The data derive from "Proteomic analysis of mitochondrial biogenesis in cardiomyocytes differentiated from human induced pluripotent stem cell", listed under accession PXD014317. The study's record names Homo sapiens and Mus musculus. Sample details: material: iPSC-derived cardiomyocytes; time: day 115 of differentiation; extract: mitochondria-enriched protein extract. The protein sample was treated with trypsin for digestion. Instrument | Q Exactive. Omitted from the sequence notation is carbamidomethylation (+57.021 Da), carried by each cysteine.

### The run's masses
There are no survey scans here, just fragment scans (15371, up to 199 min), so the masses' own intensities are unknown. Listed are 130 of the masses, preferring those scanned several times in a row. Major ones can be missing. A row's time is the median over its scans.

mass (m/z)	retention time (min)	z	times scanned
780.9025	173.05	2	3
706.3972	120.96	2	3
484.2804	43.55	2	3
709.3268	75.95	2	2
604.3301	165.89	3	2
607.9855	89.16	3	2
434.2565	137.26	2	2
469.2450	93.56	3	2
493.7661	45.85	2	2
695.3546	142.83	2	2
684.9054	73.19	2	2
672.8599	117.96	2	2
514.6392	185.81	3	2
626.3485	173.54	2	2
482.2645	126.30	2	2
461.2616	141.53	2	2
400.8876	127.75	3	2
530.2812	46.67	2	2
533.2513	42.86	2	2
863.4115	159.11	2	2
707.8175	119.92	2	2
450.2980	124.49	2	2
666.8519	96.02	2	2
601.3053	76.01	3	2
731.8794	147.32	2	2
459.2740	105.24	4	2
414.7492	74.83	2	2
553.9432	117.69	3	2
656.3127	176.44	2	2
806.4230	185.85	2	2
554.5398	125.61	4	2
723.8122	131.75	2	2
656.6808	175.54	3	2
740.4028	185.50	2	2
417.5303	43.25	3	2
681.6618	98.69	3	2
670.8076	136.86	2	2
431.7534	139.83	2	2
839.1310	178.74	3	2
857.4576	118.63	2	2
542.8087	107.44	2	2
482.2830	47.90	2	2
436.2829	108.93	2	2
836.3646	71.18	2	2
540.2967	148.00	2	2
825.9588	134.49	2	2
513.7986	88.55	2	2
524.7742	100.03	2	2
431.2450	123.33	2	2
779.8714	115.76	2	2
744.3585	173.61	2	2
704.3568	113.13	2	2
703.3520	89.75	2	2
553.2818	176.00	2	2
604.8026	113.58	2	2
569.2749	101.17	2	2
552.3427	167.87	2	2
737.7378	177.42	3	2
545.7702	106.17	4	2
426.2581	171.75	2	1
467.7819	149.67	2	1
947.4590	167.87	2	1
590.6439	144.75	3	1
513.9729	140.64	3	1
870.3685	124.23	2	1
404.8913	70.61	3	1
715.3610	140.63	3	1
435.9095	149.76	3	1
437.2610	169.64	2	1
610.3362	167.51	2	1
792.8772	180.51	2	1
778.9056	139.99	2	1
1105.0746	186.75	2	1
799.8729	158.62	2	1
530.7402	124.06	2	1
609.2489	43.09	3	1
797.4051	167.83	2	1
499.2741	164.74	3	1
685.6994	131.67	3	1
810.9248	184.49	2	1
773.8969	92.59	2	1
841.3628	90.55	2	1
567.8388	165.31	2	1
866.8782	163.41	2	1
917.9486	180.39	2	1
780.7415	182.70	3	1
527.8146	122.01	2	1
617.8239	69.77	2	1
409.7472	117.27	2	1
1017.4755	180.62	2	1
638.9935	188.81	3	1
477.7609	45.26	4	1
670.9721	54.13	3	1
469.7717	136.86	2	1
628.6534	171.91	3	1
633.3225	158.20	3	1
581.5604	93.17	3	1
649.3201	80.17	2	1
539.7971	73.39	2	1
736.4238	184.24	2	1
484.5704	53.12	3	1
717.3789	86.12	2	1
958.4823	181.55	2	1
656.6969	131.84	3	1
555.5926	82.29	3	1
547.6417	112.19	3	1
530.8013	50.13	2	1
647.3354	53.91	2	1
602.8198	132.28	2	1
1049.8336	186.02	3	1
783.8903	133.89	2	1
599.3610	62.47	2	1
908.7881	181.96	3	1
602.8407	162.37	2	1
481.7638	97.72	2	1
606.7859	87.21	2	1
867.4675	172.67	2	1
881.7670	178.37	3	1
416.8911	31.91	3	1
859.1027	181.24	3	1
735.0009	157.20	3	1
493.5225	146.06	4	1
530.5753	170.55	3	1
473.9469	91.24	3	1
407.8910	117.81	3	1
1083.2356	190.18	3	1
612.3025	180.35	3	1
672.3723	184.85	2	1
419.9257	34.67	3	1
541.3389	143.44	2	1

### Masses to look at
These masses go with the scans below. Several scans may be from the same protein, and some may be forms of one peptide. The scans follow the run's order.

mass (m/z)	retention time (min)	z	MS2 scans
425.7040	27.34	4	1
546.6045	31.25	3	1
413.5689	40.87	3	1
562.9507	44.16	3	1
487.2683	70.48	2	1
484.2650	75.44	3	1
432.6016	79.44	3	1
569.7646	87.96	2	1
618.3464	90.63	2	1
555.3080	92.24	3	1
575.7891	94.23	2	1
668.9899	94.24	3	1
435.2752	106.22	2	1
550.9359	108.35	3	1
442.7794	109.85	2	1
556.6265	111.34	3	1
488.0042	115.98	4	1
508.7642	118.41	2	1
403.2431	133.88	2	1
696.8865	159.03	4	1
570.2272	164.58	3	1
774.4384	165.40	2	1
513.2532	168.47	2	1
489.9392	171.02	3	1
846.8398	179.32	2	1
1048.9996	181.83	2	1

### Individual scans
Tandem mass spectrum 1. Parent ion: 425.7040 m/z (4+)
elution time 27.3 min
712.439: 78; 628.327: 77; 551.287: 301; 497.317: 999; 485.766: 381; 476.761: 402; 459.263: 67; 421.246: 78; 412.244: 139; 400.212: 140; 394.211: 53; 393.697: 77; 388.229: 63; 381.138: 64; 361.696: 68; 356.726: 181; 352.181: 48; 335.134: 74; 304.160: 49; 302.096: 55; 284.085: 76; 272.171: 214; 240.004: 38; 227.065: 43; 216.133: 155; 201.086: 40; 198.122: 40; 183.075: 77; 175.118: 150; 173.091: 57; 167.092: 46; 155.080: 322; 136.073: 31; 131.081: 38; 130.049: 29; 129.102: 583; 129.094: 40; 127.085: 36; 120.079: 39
Suggested sequence: EAEDGPMEESKPKPR
Posterior probability: 99%
Other possibilities: none found
Protein: Troponin T, cardiac muscle (TNNT2, P45379)
Peak assignments: internal GP-CO = 127.085, internal GP = 155.080, a2 = 173.091, y1 = 175.118, b2-H2O = 183.075, internal SK-H2O = 198.122, b2 = 201.086, internal SK = 216.133, y2 = 272.171, internal EDG-H2O = 284.085, internal EDG = 302.096, y6²⁺ = 356.726, y10³⁺ = 400.212, y7-H2O²⁺ = 412.244, y7²⁺ = 421.246, y8-H2O²⁺ = 476.761, y8²⁺ = 485.766, y4 = 497.317, y9²⁺ = 551.287, y11²⁺ = 628.327, y6 = 712.439

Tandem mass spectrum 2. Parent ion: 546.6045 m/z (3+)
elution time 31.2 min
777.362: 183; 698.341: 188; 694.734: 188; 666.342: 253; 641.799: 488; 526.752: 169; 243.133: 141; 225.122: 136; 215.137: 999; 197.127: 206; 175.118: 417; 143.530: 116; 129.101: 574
Suggested sequence: ELITEKM[+15.9949]EETKDR
Posterior probability: 90%
Other possibilities: none found
Protein: Protein FAM210A (FAM210A, Q96ND0)
Peak assignments: y1 = 175.118, a2 = 215.137, b2-H2O = 225.122, b2 = 243.133, y8²⁺ = 526.752, y10²⁺ = 641.799, y11-CH4SO²⁺ = 666.342, y11²⁺ = 698.341, y6 = 777.362

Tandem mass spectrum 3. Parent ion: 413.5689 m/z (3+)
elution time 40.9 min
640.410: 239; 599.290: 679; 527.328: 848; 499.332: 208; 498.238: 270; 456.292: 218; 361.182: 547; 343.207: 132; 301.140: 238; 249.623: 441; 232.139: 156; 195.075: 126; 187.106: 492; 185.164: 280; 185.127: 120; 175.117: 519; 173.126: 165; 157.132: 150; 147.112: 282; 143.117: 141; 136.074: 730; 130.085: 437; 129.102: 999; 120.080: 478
Suggested sequence: RSVLALTHEGR
Posterior probability: 99%
Other possibilities: none found
Protein: Prostaglandin F2 receptor negative regulator (PTGFRN, Q9P2B2)
Peak assignments: internal LA-CO = 157.132, y1 = 175.117, internal LA = 185.127, internal SV = 187.106, y2 = 232.139, y4²⁺ = 249.623, b3 = 343.207, y3 = 361.182, b4 = 456.292, y4 = 498.238, a5 = 499.332, b5 = 527.328, y5 = 599.290, b6 = 640.410

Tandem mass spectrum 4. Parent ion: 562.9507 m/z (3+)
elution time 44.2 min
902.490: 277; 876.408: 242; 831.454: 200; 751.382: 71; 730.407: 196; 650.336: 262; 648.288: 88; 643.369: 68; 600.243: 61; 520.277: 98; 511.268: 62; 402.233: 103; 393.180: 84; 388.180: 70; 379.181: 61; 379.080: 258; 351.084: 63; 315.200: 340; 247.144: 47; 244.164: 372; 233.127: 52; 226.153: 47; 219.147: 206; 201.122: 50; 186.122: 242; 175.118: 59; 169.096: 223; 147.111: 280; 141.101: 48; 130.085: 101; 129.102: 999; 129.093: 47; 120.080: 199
Suggested sequence: GKSDPYHATSGALSPAK
Posterior probability: 98%
Other possibilities: none found
Protein: Gap junction alpha-1 protein (GJA1, P17302)
Peak assignments: y1-H2O = 129.102, y1-NH3 = 130.085, y1 = 147.111, b2-NH3 = 169.096, b2 = 186.122, y2-NH3 = 201.122, y3 = 315.200, b4 = 388.180, b7²⁺ = 393.180, y4 = 402.233, y11-H2O²⁺ = 511.268, y11²⁺ = 520.277, y7 = 643.369, b6 = 648.288, y13²⁺ = 650.336, y8 = 730.407, y9 = 831.454, y10 = 902.490

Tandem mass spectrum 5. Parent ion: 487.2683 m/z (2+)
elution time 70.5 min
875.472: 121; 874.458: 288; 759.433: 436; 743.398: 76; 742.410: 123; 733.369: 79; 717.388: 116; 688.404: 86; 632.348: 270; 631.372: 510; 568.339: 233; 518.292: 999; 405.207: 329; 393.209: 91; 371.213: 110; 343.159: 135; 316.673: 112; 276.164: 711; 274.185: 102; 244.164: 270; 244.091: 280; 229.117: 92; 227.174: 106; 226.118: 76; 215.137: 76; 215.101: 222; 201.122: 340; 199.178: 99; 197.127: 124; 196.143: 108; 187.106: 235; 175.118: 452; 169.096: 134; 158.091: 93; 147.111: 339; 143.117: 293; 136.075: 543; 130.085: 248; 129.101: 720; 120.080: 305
Suggested sequence: VDQILETR
Posterior probability: 99%
Other possibilities: none found
Protein: Integrin alpha-7 (ITGA7, Q13683)
Peak assignments: y1-NH3 = 158.091, y1 = 175.118, a2 = 187.106, internal IL-CO = 199.178, b2 = 215.101, internal IL = 227.174, internal DQ = 244.091, y2 = 276.164, b3 = 343.159, y6-H2O²⁺ = 371.213, y3 = 405.207, y4 = 518.292, y5 = 631.372, y6-NH3 = 742.410, y6 = 759.433, y7 = 874.458

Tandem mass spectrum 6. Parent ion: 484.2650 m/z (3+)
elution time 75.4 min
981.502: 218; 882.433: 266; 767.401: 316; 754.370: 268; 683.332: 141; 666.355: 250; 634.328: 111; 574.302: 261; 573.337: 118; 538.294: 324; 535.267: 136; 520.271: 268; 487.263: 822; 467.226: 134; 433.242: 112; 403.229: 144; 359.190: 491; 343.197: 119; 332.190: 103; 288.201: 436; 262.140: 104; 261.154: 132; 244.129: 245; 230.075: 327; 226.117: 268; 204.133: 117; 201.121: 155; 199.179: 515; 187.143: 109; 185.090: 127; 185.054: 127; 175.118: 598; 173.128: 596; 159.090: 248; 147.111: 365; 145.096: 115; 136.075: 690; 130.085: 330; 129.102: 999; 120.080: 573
Suggested sequence: LLDKVQAYSTAGGK
Posterior probability: 99%
Other possibilities: none found
Protein: Gap junction alpha-1 protein (GJA1, P17302)
Peak assignments: y1-H2O = 129.102, y1-NH3 = 130.085, immonium Y = 136.075, y1 = 147.111, a2 = 199.179, y2 = 204.133, y3-NH3 = 244.129, y3 = 261.154, y4 = 332.190, internal DKV = 343.197, y5 = 433.242, y6 = 520.271, y7 = 683.332, y8 = 754.370, y9 = 882.433, y10 = 981.502

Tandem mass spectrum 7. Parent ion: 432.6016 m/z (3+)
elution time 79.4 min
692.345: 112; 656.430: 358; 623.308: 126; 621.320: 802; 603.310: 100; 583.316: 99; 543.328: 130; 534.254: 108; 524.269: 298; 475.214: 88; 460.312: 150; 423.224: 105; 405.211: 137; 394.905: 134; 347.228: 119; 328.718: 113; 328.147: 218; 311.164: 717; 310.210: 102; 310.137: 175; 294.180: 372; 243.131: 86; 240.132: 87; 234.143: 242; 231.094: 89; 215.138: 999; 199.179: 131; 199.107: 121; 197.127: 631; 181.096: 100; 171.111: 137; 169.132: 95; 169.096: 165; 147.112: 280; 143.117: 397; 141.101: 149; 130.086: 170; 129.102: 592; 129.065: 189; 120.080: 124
Suggested sequence: LPATEKPVLLSK
Posterior probability: 99%
Other possibilities: none found
Protein: Hypoxia up-regulated protein 1 (HYOU1, Q9Y4L1)
Peak assignments: y1-H2O = 129.102, y1-NH3 = 130.086, y1 = 147.112, y2 = 234.143, y6²⁺ = 328.718, y3 = 347.228, y11³⁺ = 394.905, y4 = 460.312, y10²⁺ = 543.328, y6 = 656.430

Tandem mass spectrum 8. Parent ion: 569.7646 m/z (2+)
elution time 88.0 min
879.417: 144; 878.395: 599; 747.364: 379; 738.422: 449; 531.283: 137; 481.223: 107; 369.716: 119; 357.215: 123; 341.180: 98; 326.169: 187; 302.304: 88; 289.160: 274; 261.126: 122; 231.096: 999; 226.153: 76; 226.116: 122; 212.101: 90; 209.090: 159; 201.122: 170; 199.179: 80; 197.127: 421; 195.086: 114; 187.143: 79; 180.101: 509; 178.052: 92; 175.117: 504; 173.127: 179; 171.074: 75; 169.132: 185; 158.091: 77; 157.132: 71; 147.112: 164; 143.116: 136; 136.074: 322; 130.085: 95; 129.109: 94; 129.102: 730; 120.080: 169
Suggested sequence: LM[+15.9949]MSELENR
Posterior probability: 99%
Other possibilities: none found
Protein: Adenylate kinase 4, mitochondrial (AK4, P27144)
Peak assignments: y1-NH3 = 158.091, y1 = 175.117, b2-CH4SO = 197.127, b2 = 261.126, y2 = 289.160, y4 = 531.283, y6 = 747.364, y7 = 878.395

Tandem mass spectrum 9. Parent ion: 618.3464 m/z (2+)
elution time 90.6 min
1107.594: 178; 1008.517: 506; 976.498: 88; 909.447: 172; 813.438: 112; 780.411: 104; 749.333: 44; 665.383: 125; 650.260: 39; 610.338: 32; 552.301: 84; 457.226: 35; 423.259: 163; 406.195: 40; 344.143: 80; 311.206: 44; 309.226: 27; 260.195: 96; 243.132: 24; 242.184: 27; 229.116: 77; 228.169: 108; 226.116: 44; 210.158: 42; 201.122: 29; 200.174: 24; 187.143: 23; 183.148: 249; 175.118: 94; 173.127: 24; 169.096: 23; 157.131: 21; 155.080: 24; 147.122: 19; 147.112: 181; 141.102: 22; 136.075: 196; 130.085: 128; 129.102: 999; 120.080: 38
Suggested sequence: KVVEDIEYLK
Posterior probability: 99%
Other possibilities: none found
Protein: NADH dehydrogenase [ubiquinone] 1 alpha subcomplex subunit 10, mitochondrial (NDUFA10, O95299)
Peak assignments: y1-H2O = 129.102, y1-NH3 = 130.085, immonium Y = 136.075, y1 = 147.112, a2 = 200.174, internal VE-CO = 201.122, b2-H2O = 210.158, b2 = 228.169, internal VE = 229.116, y2-H2O = 242.184, internal IE = 243.132, y2 = 260.195, b3-H2O = 309.226, internal VED = 344.143, internal IEY = 406.195, y3 = 423.259, internal VEDI = 457.226, y4 = 552.301, y5 = 665.383, y6 = 780.411, b7 = 813.438, y7 = 909.447, b8 = 976.498, y8 = 1008.517, y9 = 1107.594

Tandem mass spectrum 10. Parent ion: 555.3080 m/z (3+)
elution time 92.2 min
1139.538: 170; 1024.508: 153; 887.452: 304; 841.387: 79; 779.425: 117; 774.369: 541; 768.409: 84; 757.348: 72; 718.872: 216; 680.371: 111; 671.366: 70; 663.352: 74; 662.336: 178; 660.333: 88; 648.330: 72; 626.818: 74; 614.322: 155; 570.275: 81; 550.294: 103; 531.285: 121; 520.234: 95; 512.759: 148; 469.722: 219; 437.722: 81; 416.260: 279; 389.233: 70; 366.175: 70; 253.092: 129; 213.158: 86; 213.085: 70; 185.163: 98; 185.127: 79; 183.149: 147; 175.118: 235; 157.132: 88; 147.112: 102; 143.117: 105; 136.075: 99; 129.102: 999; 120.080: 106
Suggested sequence: KVLAIDHLNEDQLR
Posterior probability: 99%
Other possibilities: none found
Protein: Troponin T, cardiac muscle (TNNT2, P45379)
Peak assignments: internal LA-CO = 157.132, y1 = 175.118, internal LA = 185.127, internal VL-CO = 185.163, internal VL = 213.158, internal DH = 253.092, internal IDH = 366.175, b7²⁺ = 389.233, y3 = 416.260, y8²⁺ = 512.759, y4 = 531.285, y9²⁺ = 570.275, y10²⁺ = 626.818, y5 = 660.333, y11²⁺ = 662.336, y12²⁺ = 718.872, y6-NH3 = 757.348, y13²⁺ = 768.409, y6 = 774.369, y7 = 887.452, y8 = 1024.508, y9 = 1139.538

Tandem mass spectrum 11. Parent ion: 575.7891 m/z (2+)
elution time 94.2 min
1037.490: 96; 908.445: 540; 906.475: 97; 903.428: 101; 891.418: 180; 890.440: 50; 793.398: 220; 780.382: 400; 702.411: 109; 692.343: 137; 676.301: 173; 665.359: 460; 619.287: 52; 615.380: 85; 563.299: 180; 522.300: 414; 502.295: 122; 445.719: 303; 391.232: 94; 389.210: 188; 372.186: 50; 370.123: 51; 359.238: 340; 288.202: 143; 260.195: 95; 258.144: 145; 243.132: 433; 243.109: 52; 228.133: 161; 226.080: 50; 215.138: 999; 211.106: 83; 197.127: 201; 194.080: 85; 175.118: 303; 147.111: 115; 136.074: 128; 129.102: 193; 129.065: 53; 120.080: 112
Suggested sequence: LEQDE[+14.0157]YALR
Posterior probability: 90%
Other possibilities: none found
Protein: Trifunctional enzyme subunit beta, mitochondrial (HADHB, P55084)
Peak assignments: immonium Y = 136.074, y1 = 175.118, a2 = 215.138, b2 = 243.132, y2 = 288.202, y3 = 359.238, y7-H2O²⁺ = 445.719, y4 = 522.300, y5 = 665.359, y6 = 780.382, y7-H2O = 890.440, y7-NH3 = 891.418, y7 = 908.445, y8 = 1037.490

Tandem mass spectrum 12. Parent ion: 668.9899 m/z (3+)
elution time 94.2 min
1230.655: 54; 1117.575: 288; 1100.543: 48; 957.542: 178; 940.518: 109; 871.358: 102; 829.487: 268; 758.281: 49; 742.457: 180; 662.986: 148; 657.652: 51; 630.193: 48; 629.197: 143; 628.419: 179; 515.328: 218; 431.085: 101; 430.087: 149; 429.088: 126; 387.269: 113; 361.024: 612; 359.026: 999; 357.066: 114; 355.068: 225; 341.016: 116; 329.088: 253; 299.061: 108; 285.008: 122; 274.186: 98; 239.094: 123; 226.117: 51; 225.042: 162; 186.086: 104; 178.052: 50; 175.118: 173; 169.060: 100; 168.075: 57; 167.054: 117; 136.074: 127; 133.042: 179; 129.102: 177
Suggested sequence: QGCGEDKICQSNLQLVR
Posterior probability: 99%
Other possibilities: none found
Protein: Integrin alpha-7 (ITGA7, Q13683)
Peak assignments: immonium C(cam) = 133.042, b2-H2O = 168.075, b2-NH3 = 169.060, y1 = 175.118, b2 = 186.086, y2 = 274.186, b3-NH3 = 329.088, y3 = 387.269, y4 = 515.328, b6-H2O = 629.197, precursor-H2O³⁺ = 662.986, y6 = 742.457, b7-NH3 = 758.281, y7 = 829.487, b8-NH3 = 871.358, y8-NH3 = 940.518, y8 = 957.542, y9-NH3 = 1100.543, y9 = 1117.575, y10 = 1230.655

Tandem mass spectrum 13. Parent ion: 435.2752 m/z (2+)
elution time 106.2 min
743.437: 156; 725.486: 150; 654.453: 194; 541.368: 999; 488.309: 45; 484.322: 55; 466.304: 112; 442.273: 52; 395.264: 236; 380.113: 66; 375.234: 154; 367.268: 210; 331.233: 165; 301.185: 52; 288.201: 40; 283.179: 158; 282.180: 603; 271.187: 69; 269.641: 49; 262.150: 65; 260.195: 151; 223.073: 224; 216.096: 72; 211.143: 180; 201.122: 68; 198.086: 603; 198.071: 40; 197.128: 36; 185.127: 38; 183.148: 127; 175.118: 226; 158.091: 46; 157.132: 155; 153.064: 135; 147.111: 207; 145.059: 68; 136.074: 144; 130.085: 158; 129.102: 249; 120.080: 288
Suggested sequence: GSALPLAIK
Posterior probability: 99%
Other possibilities: none found
Protein: Plexin-A1 (PLXNA1, Q9UIW2) (or a close relative)
Peak assignments: y1-H2O = 129.102, y1-NH3 = 130.085, b2 = 145.059, y1 = 147.111, internal AL-CO = 157.132, internal LP-CO = 183.148, internal AL = 185.127, b3-H2O = 198.086, internal LP = 211.143, b3 = 216.096, y2 = 260.195, y5²⁺ = 271.187, internal ALP = 282.180, y3 = 331.233, internal ALPL = 395.264, y5 = 541.368, y6 = 654.453, y7 = 725.486

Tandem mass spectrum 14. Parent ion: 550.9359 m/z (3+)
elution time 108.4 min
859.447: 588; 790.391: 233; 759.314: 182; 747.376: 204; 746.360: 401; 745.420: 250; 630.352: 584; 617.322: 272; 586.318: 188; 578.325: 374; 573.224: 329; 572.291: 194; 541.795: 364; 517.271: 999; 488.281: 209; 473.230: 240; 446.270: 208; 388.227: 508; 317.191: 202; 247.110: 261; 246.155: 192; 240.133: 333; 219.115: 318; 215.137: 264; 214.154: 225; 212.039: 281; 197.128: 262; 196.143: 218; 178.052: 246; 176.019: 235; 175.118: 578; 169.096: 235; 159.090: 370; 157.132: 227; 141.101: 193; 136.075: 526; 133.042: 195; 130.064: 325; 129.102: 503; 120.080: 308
Suggested sequence: AHEGEIEDLALGPDGK
Posterior probability: 50%
Other possibilities: SM[+15.9949]SLALGAVTEEEAAR - 10%
Protein: Guanine nucleotide-exchange factor SEC12 (PREB, Q9HCU5), if the peptide is right
Peak assignments, assuming the first: y1-H2O = 129.102, y5 = 473.230, y6 = 586.318, y15²⁺ = 790.391

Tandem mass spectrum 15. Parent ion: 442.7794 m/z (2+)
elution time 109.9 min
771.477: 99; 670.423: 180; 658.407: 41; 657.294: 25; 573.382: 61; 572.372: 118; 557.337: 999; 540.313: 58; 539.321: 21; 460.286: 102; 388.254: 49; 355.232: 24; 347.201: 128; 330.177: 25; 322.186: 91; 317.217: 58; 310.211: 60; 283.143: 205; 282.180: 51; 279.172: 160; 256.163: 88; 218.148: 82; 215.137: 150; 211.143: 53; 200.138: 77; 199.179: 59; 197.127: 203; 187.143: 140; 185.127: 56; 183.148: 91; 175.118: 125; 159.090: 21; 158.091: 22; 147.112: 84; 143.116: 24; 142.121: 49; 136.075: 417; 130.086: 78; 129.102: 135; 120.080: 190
Suggested sequence: ITIPIATR
Posterior probability: 99%
Other possibilities: none found
Protein: Integrin alpha-11 (ITGA11, Q9UKX5)
Peak assignments: y1-NH3 = 158.091, y1 = 175.118, internal IP-CO = 183.148, internal IA = 185.127, a2 = 187.143, b2-H2O = 197.127, internal IP = 211.143, b2 = 215.137, y5²⁺ = 279.172, internal PIA = 282.180, b3-H2O = 310.211, y3-NH3 = 330.177, y3 = 347.201, y4 = 460.286, y5-H2O = 539.321, y5-NH3 = 540.313, y5 = 557.337, y6 = 670.423, y7 = 771.477

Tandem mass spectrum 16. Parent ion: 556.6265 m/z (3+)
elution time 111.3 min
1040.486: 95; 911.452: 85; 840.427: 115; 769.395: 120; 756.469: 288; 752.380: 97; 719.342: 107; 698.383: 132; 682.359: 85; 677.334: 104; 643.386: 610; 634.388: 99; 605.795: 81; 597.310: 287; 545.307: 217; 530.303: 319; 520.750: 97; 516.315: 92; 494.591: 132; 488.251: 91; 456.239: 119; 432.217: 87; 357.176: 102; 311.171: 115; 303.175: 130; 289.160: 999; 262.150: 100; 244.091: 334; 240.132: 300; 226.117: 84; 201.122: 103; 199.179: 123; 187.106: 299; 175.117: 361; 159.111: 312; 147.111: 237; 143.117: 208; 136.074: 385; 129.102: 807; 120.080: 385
Suggested sequence: SVKDVVEAASHIEQR
Posterior probability: 99%
Other possibilities: none found
Protein: Integrin alpha-11 (ITGA11, Q9UKX5)
Peak assignments: a2 = 159.111, y1 = 175.117, b2 = 187.106, y2 = 303.175, y3 = 432.217, y8²⁺ = 456.239, y13³⁺ = 494.591, y9²⁺ = 520.750, y4 = 545.307, y12²⁺ = 677.334, y5 = 682.359, y6 = 769.395, y7 = 840.427, y8 = 911.452, y9 = 1040.486

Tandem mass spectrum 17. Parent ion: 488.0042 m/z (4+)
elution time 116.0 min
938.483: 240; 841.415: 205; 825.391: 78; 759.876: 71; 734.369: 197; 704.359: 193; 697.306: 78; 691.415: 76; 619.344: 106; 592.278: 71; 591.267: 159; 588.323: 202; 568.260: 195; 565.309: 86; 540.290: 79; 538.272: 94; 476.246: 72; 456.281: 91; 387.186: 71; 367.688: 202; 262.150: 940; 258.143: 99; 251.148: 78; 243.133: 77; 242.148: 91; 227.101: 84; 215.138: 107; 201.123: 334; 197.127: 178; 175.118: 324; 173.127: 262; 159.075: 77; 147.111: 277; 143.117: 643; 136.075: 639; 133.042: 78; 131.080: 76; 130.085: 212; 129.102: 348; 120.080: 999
Suggested sequence: GLCSPRPNILHLDVDSR
Posterior probability: 90%
Other possibilities: none found
Protein: Integrin alpha-7 (ITGA7, Q13683)
Peak assignments: immonium C(cam) = 133.042, a2 = 143.117, y1 = 175.118, y2 = 262.150, y4 = 476.246, y14³⁺ = 540.290, y5 = 591.267, y6 = 704.359, y7 = 841.415
Likely interfering peptide: KLDVYFEYEEK (3+), giving y1 = 147.111, b4 = 456.281, y4 = 568.260, b5 = 619.344, y5 = 697.306

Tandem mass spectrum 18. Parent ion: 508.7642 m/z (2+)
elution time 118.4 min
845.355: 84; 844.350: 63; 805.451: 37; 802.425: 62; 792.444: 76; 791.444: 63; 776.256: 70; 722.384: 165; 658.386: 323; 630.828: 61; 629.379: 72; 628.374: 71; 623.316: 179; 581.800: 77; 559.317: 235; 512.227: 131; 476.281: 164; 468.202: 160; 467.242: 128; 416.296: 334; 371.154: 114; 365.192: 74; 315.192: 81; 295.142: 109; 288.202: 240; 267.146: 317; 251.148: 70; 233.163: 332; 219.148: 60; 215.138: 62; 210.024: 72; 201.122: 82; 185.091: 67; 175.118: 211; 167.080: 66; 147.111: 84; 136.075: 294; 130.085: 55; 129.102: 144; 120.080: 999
Suggested sequence: FFVM[+15.9949]TSLR
Posterior probability: 99%
Other possibilities: none found
Protein: Tricarboxylate transport protein, mitochondrial (SLC25A1, P53007)
Peak assignments: immonium F = 120.080, y1 = 175.118, a2 = 267.146, y2 = 288.202, b2 = 295.142, y4 = 476.281, y5-CH4SO = 559.317, y5 = 623.316, y6-CH4SO = 658.386, y6 = 722.384, y7-CH4SO = 805.451

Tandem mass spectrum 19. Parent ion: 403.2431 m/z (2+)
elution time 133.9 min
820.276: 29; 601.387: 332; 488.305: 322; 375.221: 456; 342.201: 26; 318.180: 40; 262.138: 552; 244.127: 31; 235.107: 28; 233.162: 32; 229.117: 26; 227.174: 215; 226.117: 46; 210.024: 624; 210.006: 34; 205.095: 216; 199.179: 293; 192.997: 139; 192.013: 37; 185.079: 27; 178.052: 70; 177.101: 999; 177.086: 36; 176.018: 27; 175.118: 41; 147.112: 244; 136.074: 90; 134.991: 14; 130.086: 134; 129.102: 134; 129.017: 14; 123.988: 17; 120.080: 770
Suggested sequence: FGLILDK
Posterior probability: 99%
Other possibilities: none found
Protein: MutS protein homolog 4 (Msh4, Q99MT2, Mus musculus)
Peak assignments: immonium F = 120.080, y1-H2O = 129.102, y1-NH3 = 130.086, y1 = 147.112, a2 = 177.101, internal LI-CO = 199.179, b2 = 205.095, internal LI = 227.174, internal LD = 229.117, y2-H2O = 244.127, y2 = 262.138, b3 = 318.180, internal ILD = 342.201, y3 = 375.221, y4 = 488.305, y5 = 601.387

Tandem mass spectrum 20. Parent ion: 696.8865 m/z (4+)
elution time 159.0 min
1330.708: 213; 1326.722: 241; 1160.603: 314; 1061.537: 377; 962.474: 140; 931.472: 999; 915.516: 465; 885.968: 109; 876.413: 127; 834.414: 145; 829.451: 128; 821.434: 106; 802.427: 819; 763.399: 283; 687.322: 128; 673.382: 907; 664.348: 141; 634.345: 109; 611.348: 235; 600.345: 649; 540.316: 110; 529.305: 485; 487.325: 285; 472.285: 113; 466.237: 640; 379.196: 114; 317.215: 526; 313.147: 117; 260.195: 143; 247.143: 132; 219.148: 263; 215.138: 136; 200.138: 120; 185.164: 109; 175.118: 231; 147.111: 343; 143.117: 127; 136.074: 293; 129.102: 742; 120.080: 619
Suggested sequence: VFIYHGSSLGVVAKPSQVLEGEAVGIK
Posterior probability: 99%
Other possibilities: none found
Protein: Integrin alpha-7 (ITGA7, Q13683)
Peak assignments: immonium F = 120.080, y1-H2O = 129.102, immonium Y = 136.074, y1 = 147.111, internal AK = 200.138, a2 = 219.148, b2 = 247.143, y2 = 260.195, internal PSQ = 313.147, y3 = 317.215, y5 = 487.325, y7 = 673.382, y8 = 802.427, b17²⁺ = 885.968, y9 = 915.516, b10 = 1061.537, b11 = 1160.603, y13 = 1326.722, b13 = 1330.708

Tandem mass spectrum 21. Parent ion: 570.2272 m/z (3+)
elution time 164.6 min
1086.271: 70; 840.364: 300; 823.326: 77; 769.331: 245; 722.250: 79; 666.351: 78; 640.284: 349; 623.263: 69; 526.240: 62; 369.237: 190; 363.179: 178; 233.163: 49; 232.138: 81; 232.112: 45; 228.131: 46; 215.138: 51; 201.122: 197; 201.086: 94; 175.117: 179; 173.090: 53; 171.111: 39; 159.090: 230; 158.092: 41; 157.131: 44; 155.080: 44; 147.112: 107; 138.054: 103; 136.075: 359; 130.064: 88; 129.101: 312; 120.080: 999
Suggested sequence: AM[+15.9949]DSDWFAENYMGR
Posterior probability: 99%
Other possibilities: none found
Protein: Trifunctional enzyme subunit beta, mitochondrial (HADHB, P55084)
Peak assignments: immonium F = 120.080, immonium Y = 136.075, b2-CH4SO = 155.080, y1-NH3 = 158.092, immonium W = 159.090, internal AE-CO = 173.090, y1 = 175.117, internal AE = 201.086, y2 = 232.138, y3 = 363.179, y4 = 526.240, y5-NH3 = 623.263, y5 = 640.284, b6 = 722.250, y6 = 769.331, y7-NH3 = 823.326, y7 = 840.364

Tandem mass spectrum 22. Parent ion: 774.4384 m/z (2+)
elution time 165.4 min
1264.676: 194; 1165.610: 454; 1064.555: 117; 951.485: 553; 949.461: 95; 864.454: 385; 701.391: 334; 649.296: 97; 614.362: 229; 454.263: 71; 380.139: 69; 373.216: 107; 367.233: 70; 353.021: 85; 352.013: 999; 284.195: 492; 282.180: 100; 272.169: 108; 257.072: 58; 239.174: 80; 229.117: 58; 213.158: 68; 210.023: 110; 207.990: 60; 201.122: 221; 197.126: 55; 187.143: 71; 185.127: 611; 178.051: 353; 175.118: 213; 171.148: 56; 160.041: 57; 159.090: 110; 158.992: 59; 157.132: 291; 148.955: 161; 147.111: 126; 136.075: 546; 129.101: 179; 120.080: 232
Suggested sequence: AIVVTLSYSLQTPR
Posterior probability: 99%
Other possibilities: none found
Protein: Integrin alpha-7 (ITGA7, Q13683)
Peak assignments: immonium Y = 136.075, a2 = 157.132, y1 = 175.118, b2 = 185.127, internal VT = 201.122, internal IV = 213.158, y2 = 272.169, b3 = 284.195, y3 = 373.216, y5 = 614.362, y6 = 701.391, y7 = 864.454, y8 = 951.485, y9 = 1064.555, y10 = 1165.610, y11 = 1264.676

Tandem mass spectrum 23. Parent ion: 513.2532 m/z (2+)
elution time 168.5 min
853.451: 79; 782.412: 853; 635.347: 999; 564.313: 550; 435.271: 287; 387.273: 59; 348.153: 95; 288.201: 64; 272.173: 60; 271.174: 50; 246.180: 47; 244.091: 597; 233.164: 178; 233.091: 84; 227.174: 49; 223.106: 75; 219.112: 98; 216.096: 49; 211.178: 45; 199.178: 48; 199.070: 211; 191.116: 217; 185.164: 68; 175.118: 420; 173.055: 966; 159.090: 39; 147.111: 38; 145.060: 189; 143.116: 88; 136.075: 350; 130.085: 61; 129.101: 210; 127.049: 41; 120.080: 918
Suggested sequence: DGAFAEFLR
Posterior probability: 99%
Other possibilities: none found
Protein: Multidrug resistance-associated protein 1 (ABCC1, P33527)
Peak assignments: immonium F = 120.080, a2 = 145.060, b2 = 173.055, y1 = 175.118, internal AF-CO = 191.116, a3 = 216.096, internal AF = 219.112, b3 = 244.091, y2-NH3 = 271.174, y2 = 288.201, internal FAE = 348.153, y3 = 435.271, y4 = 564.313, y5 = 635.347, y6 = 782.412, y7 = 853.451

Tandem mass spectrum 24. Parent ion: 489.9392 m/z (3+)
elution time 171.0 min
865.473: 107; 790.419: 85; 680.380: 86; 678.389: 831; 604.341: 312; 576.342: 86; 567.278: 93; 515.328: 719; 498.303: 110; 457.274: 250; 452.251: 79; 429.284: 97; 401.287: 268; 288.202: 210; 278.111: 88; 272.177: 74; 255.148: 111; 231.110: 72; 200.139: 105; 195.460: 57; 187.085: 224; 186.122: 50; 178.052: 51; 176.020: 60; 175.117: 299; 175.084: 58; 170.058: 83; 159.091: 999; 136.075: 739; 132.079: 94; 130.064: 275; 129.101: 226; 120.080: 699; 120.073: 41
Suggested sequence: KGTAVFWYNLLR
Posterior probability: 99%
Other possibilities: none found
Protein: Prolyl 4-hydroxylase subunit alpha-2 (P4HA2, O15460)
Peak assignments: immonium F = 120.080, immonium Y = 136.075, immonium W = 159.091, y1 = 175.117, b2 = 186.122, internal YN = 278.111, y2 = 288.202, y3 = 401.287, b5 = 457.274, y4-NH3 = 498.303, y4 = 515.328, b6 = 604.341, y5 = 678.389, b7 = 790.419

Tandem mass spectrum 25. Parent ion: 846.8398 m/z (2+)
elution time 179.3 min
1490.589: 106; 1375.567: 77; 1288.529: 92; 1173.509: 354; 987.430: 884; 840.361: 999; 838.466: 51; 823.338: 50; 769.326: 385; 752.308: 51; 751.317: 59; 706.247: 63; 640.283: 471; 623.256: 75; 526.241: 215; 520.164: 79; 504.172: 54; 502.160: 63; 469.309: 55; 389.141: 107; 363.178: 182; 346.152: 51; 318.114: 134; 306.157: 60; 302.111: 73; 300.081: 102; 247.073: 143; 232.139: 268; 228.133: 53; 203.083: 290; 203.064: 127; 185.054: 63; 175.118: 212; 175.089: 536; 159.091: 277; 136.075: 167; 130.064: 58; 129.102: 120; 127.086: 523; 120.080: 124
Compared with scan 21, the neutral mass is about 15.99 Da lighter. Recurring here: that scan's y1, y2, y3, y4, y5, y6 and y7. Moved by the same mass: scan 21's b6 to 706.247.
Suggested sequence: AMDSDWFAENYMGR
Posterior probability: 99%
Other possibilities: none found
Protein: Trifunctional enzyme subunit beta, mitochondrial (HADHB, P55084)
Peak assignments: immonium F = 120.080, immonium Y = 136.075, immonium W = 159.091, a2 = 175.089, y1 = 175.118, internal DS-H2O = 185.054, internal DS = 203.064, b2 = 203.083, y2 = 232.139, internal MD = 247.073, internal DW = 302.111, y3-NH3 = 346.152, y3 = 363.178, internal SDW = 389.141, b5-H2O = 502.160, internal DSDW = 504.172, b5 = 520.164, y4 = 526.241, y5-NH3 = 623.256, y5 = 640.283, b6 = 706.247, y6-H2O = 751.317, y6 = 769.326, y7-NH3 = 823.338, y7 = 840.361, y8 = 987.430, y9 = 1173.509, y10 = 1288.529, y11 = 1375.567, y12 = 1490.589

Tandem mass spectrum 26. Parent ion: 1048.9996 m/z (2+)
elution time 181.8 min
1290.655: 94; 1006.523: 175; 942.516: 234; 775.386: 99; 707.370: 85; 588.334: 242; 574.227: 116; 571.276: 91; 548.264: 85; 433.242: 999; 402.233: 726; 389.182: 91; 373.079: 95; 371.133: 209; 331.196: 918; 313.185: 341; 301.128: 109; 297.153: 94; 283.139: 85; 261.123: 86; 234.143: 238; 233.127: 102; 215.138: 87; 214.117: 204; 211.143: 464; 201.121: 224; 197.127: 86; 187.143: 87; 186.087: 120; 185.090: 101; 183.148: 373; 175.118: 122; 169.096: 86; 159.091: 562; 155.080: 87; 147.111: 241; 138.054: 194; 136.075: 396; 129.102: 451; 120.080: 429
Suggested sequence: DSWNAGIM[+15.9949]TVM[+15.9949]SALSVAPSK
Posterior probability: 90%
Other possibilities: none found
Protein: MICOS complex subunit MIC13 (MICOS13, Q5XKP0)
Peak assignments: y1-H2O = 129.102, y1 = 147.111, immonium W = 159.091, y2 = 234.143, y3-H2O = 313.185, y3 = 331.196, b3-H2O = 371.133, internal AGIM[+15.9949] = 389.182, y4 = 402.233, b5 = 574.227, y6 = 588.334, y10-CH4SO = 942.516, y10 = 1006.523

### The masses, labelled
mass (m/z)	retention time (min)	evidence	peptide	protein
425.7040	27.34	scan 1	EAEDGPMEESKPKPR	TNNT2
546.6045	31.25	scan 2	ELITEKM[+15.9949]EETKDR	FAM210A
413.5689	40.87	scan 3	RSVLALTHEGR	PTGFRN
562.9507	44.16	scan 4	GKSDPYHATSGALSPAK	GJA1
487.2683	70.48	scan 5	VDQILETR	ITGA7
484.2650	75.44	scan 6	LLDKVQAYSTAGGK	GJA1
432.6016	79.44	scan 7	LPATEKPVLLSK	HYOU1
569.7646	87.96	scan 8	LM[+15.9949]MSELENR	AK4
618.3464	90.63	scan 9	KVVEDIEYLK	NDUFA10
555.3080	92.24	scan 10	KVLAIDHLNEDQLR	TNNT2
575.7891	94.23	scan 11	LEQDE[+14.0157]YALR	HADHB
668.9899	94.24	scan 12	QGCGEDKICQSNLQLVR	ITGA7
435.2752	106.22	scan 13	GSALPLAIK	PLXNA1 (or a close relative)
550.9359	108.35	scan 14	AHEGEIEDLALGPDGK (only a guess)	PREB, if the peptide is right
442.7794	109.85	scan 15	ITIPIATR	ITGA11
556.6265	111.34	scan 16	SVKDVVEAASHIEQR	ITGA11
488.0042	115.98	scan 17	GLCSPRPNILHLDVDSR	ITGA7
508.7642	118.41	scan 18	FFVM[+15.9949]TSLR	SLC25A1
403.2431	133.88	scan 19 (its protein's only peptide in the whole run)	FGLILDK	Msh4 (rests on one peptide)
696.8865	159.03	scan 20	VFIYHGSSLGVVAKPSQVLEGEAVGIK	ITGA7
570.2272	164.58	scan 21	AM[+15.9949]DSDWFAENYMGR	HADHB
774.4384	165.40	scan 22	AIVVTLSYSLQTPR	ITGA7
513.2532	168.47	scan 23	DGAFAEFLR	ABCC1
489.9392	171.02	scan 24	KGTAVFWYNLLR	P4HA2
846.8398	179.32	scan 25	AMDSDWFAENYMGR	HADHB
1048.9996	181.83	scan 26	DSWNAGIM[+15.9949]TVM[+15.9949]SALSVAPSK	MICOS13

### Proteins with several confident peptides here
- Scans 1 and 10: 2 peptides of Troponin T, cardiac muscle (TNNT2, P45379). These scans cover residues 64-78 and 227-240 of its 298 residues.
- Scans 4 and 6: 2 peptides of Gap junction alpha-1 protein (GJA1, P17302). These scans cover residues 10-23 and 242-258 of its 382 residues.
- Scans 5, 12, 17, 20 and 22: 5 peptides of Integrin alpha-7 (ITGA7, Q13683). These scans cover residues 150-157, 455-481, 632-645, 679-695 and 937-953 of its 1181 residues.
- Scans 11, 21 and 25: 2 peptides of Trifunctional enzyme subunit beta, mitochondrial (HADHB, P55084). These scans cover residues 239-247 and 392-405 of its 474 residues.
- Scans 15 and 16: 2 peptides of Integrin alpha-11 (ITGA11, Q9UKX5). These scans cover residues 221-235 and 1007-1014 of its 1188 residues.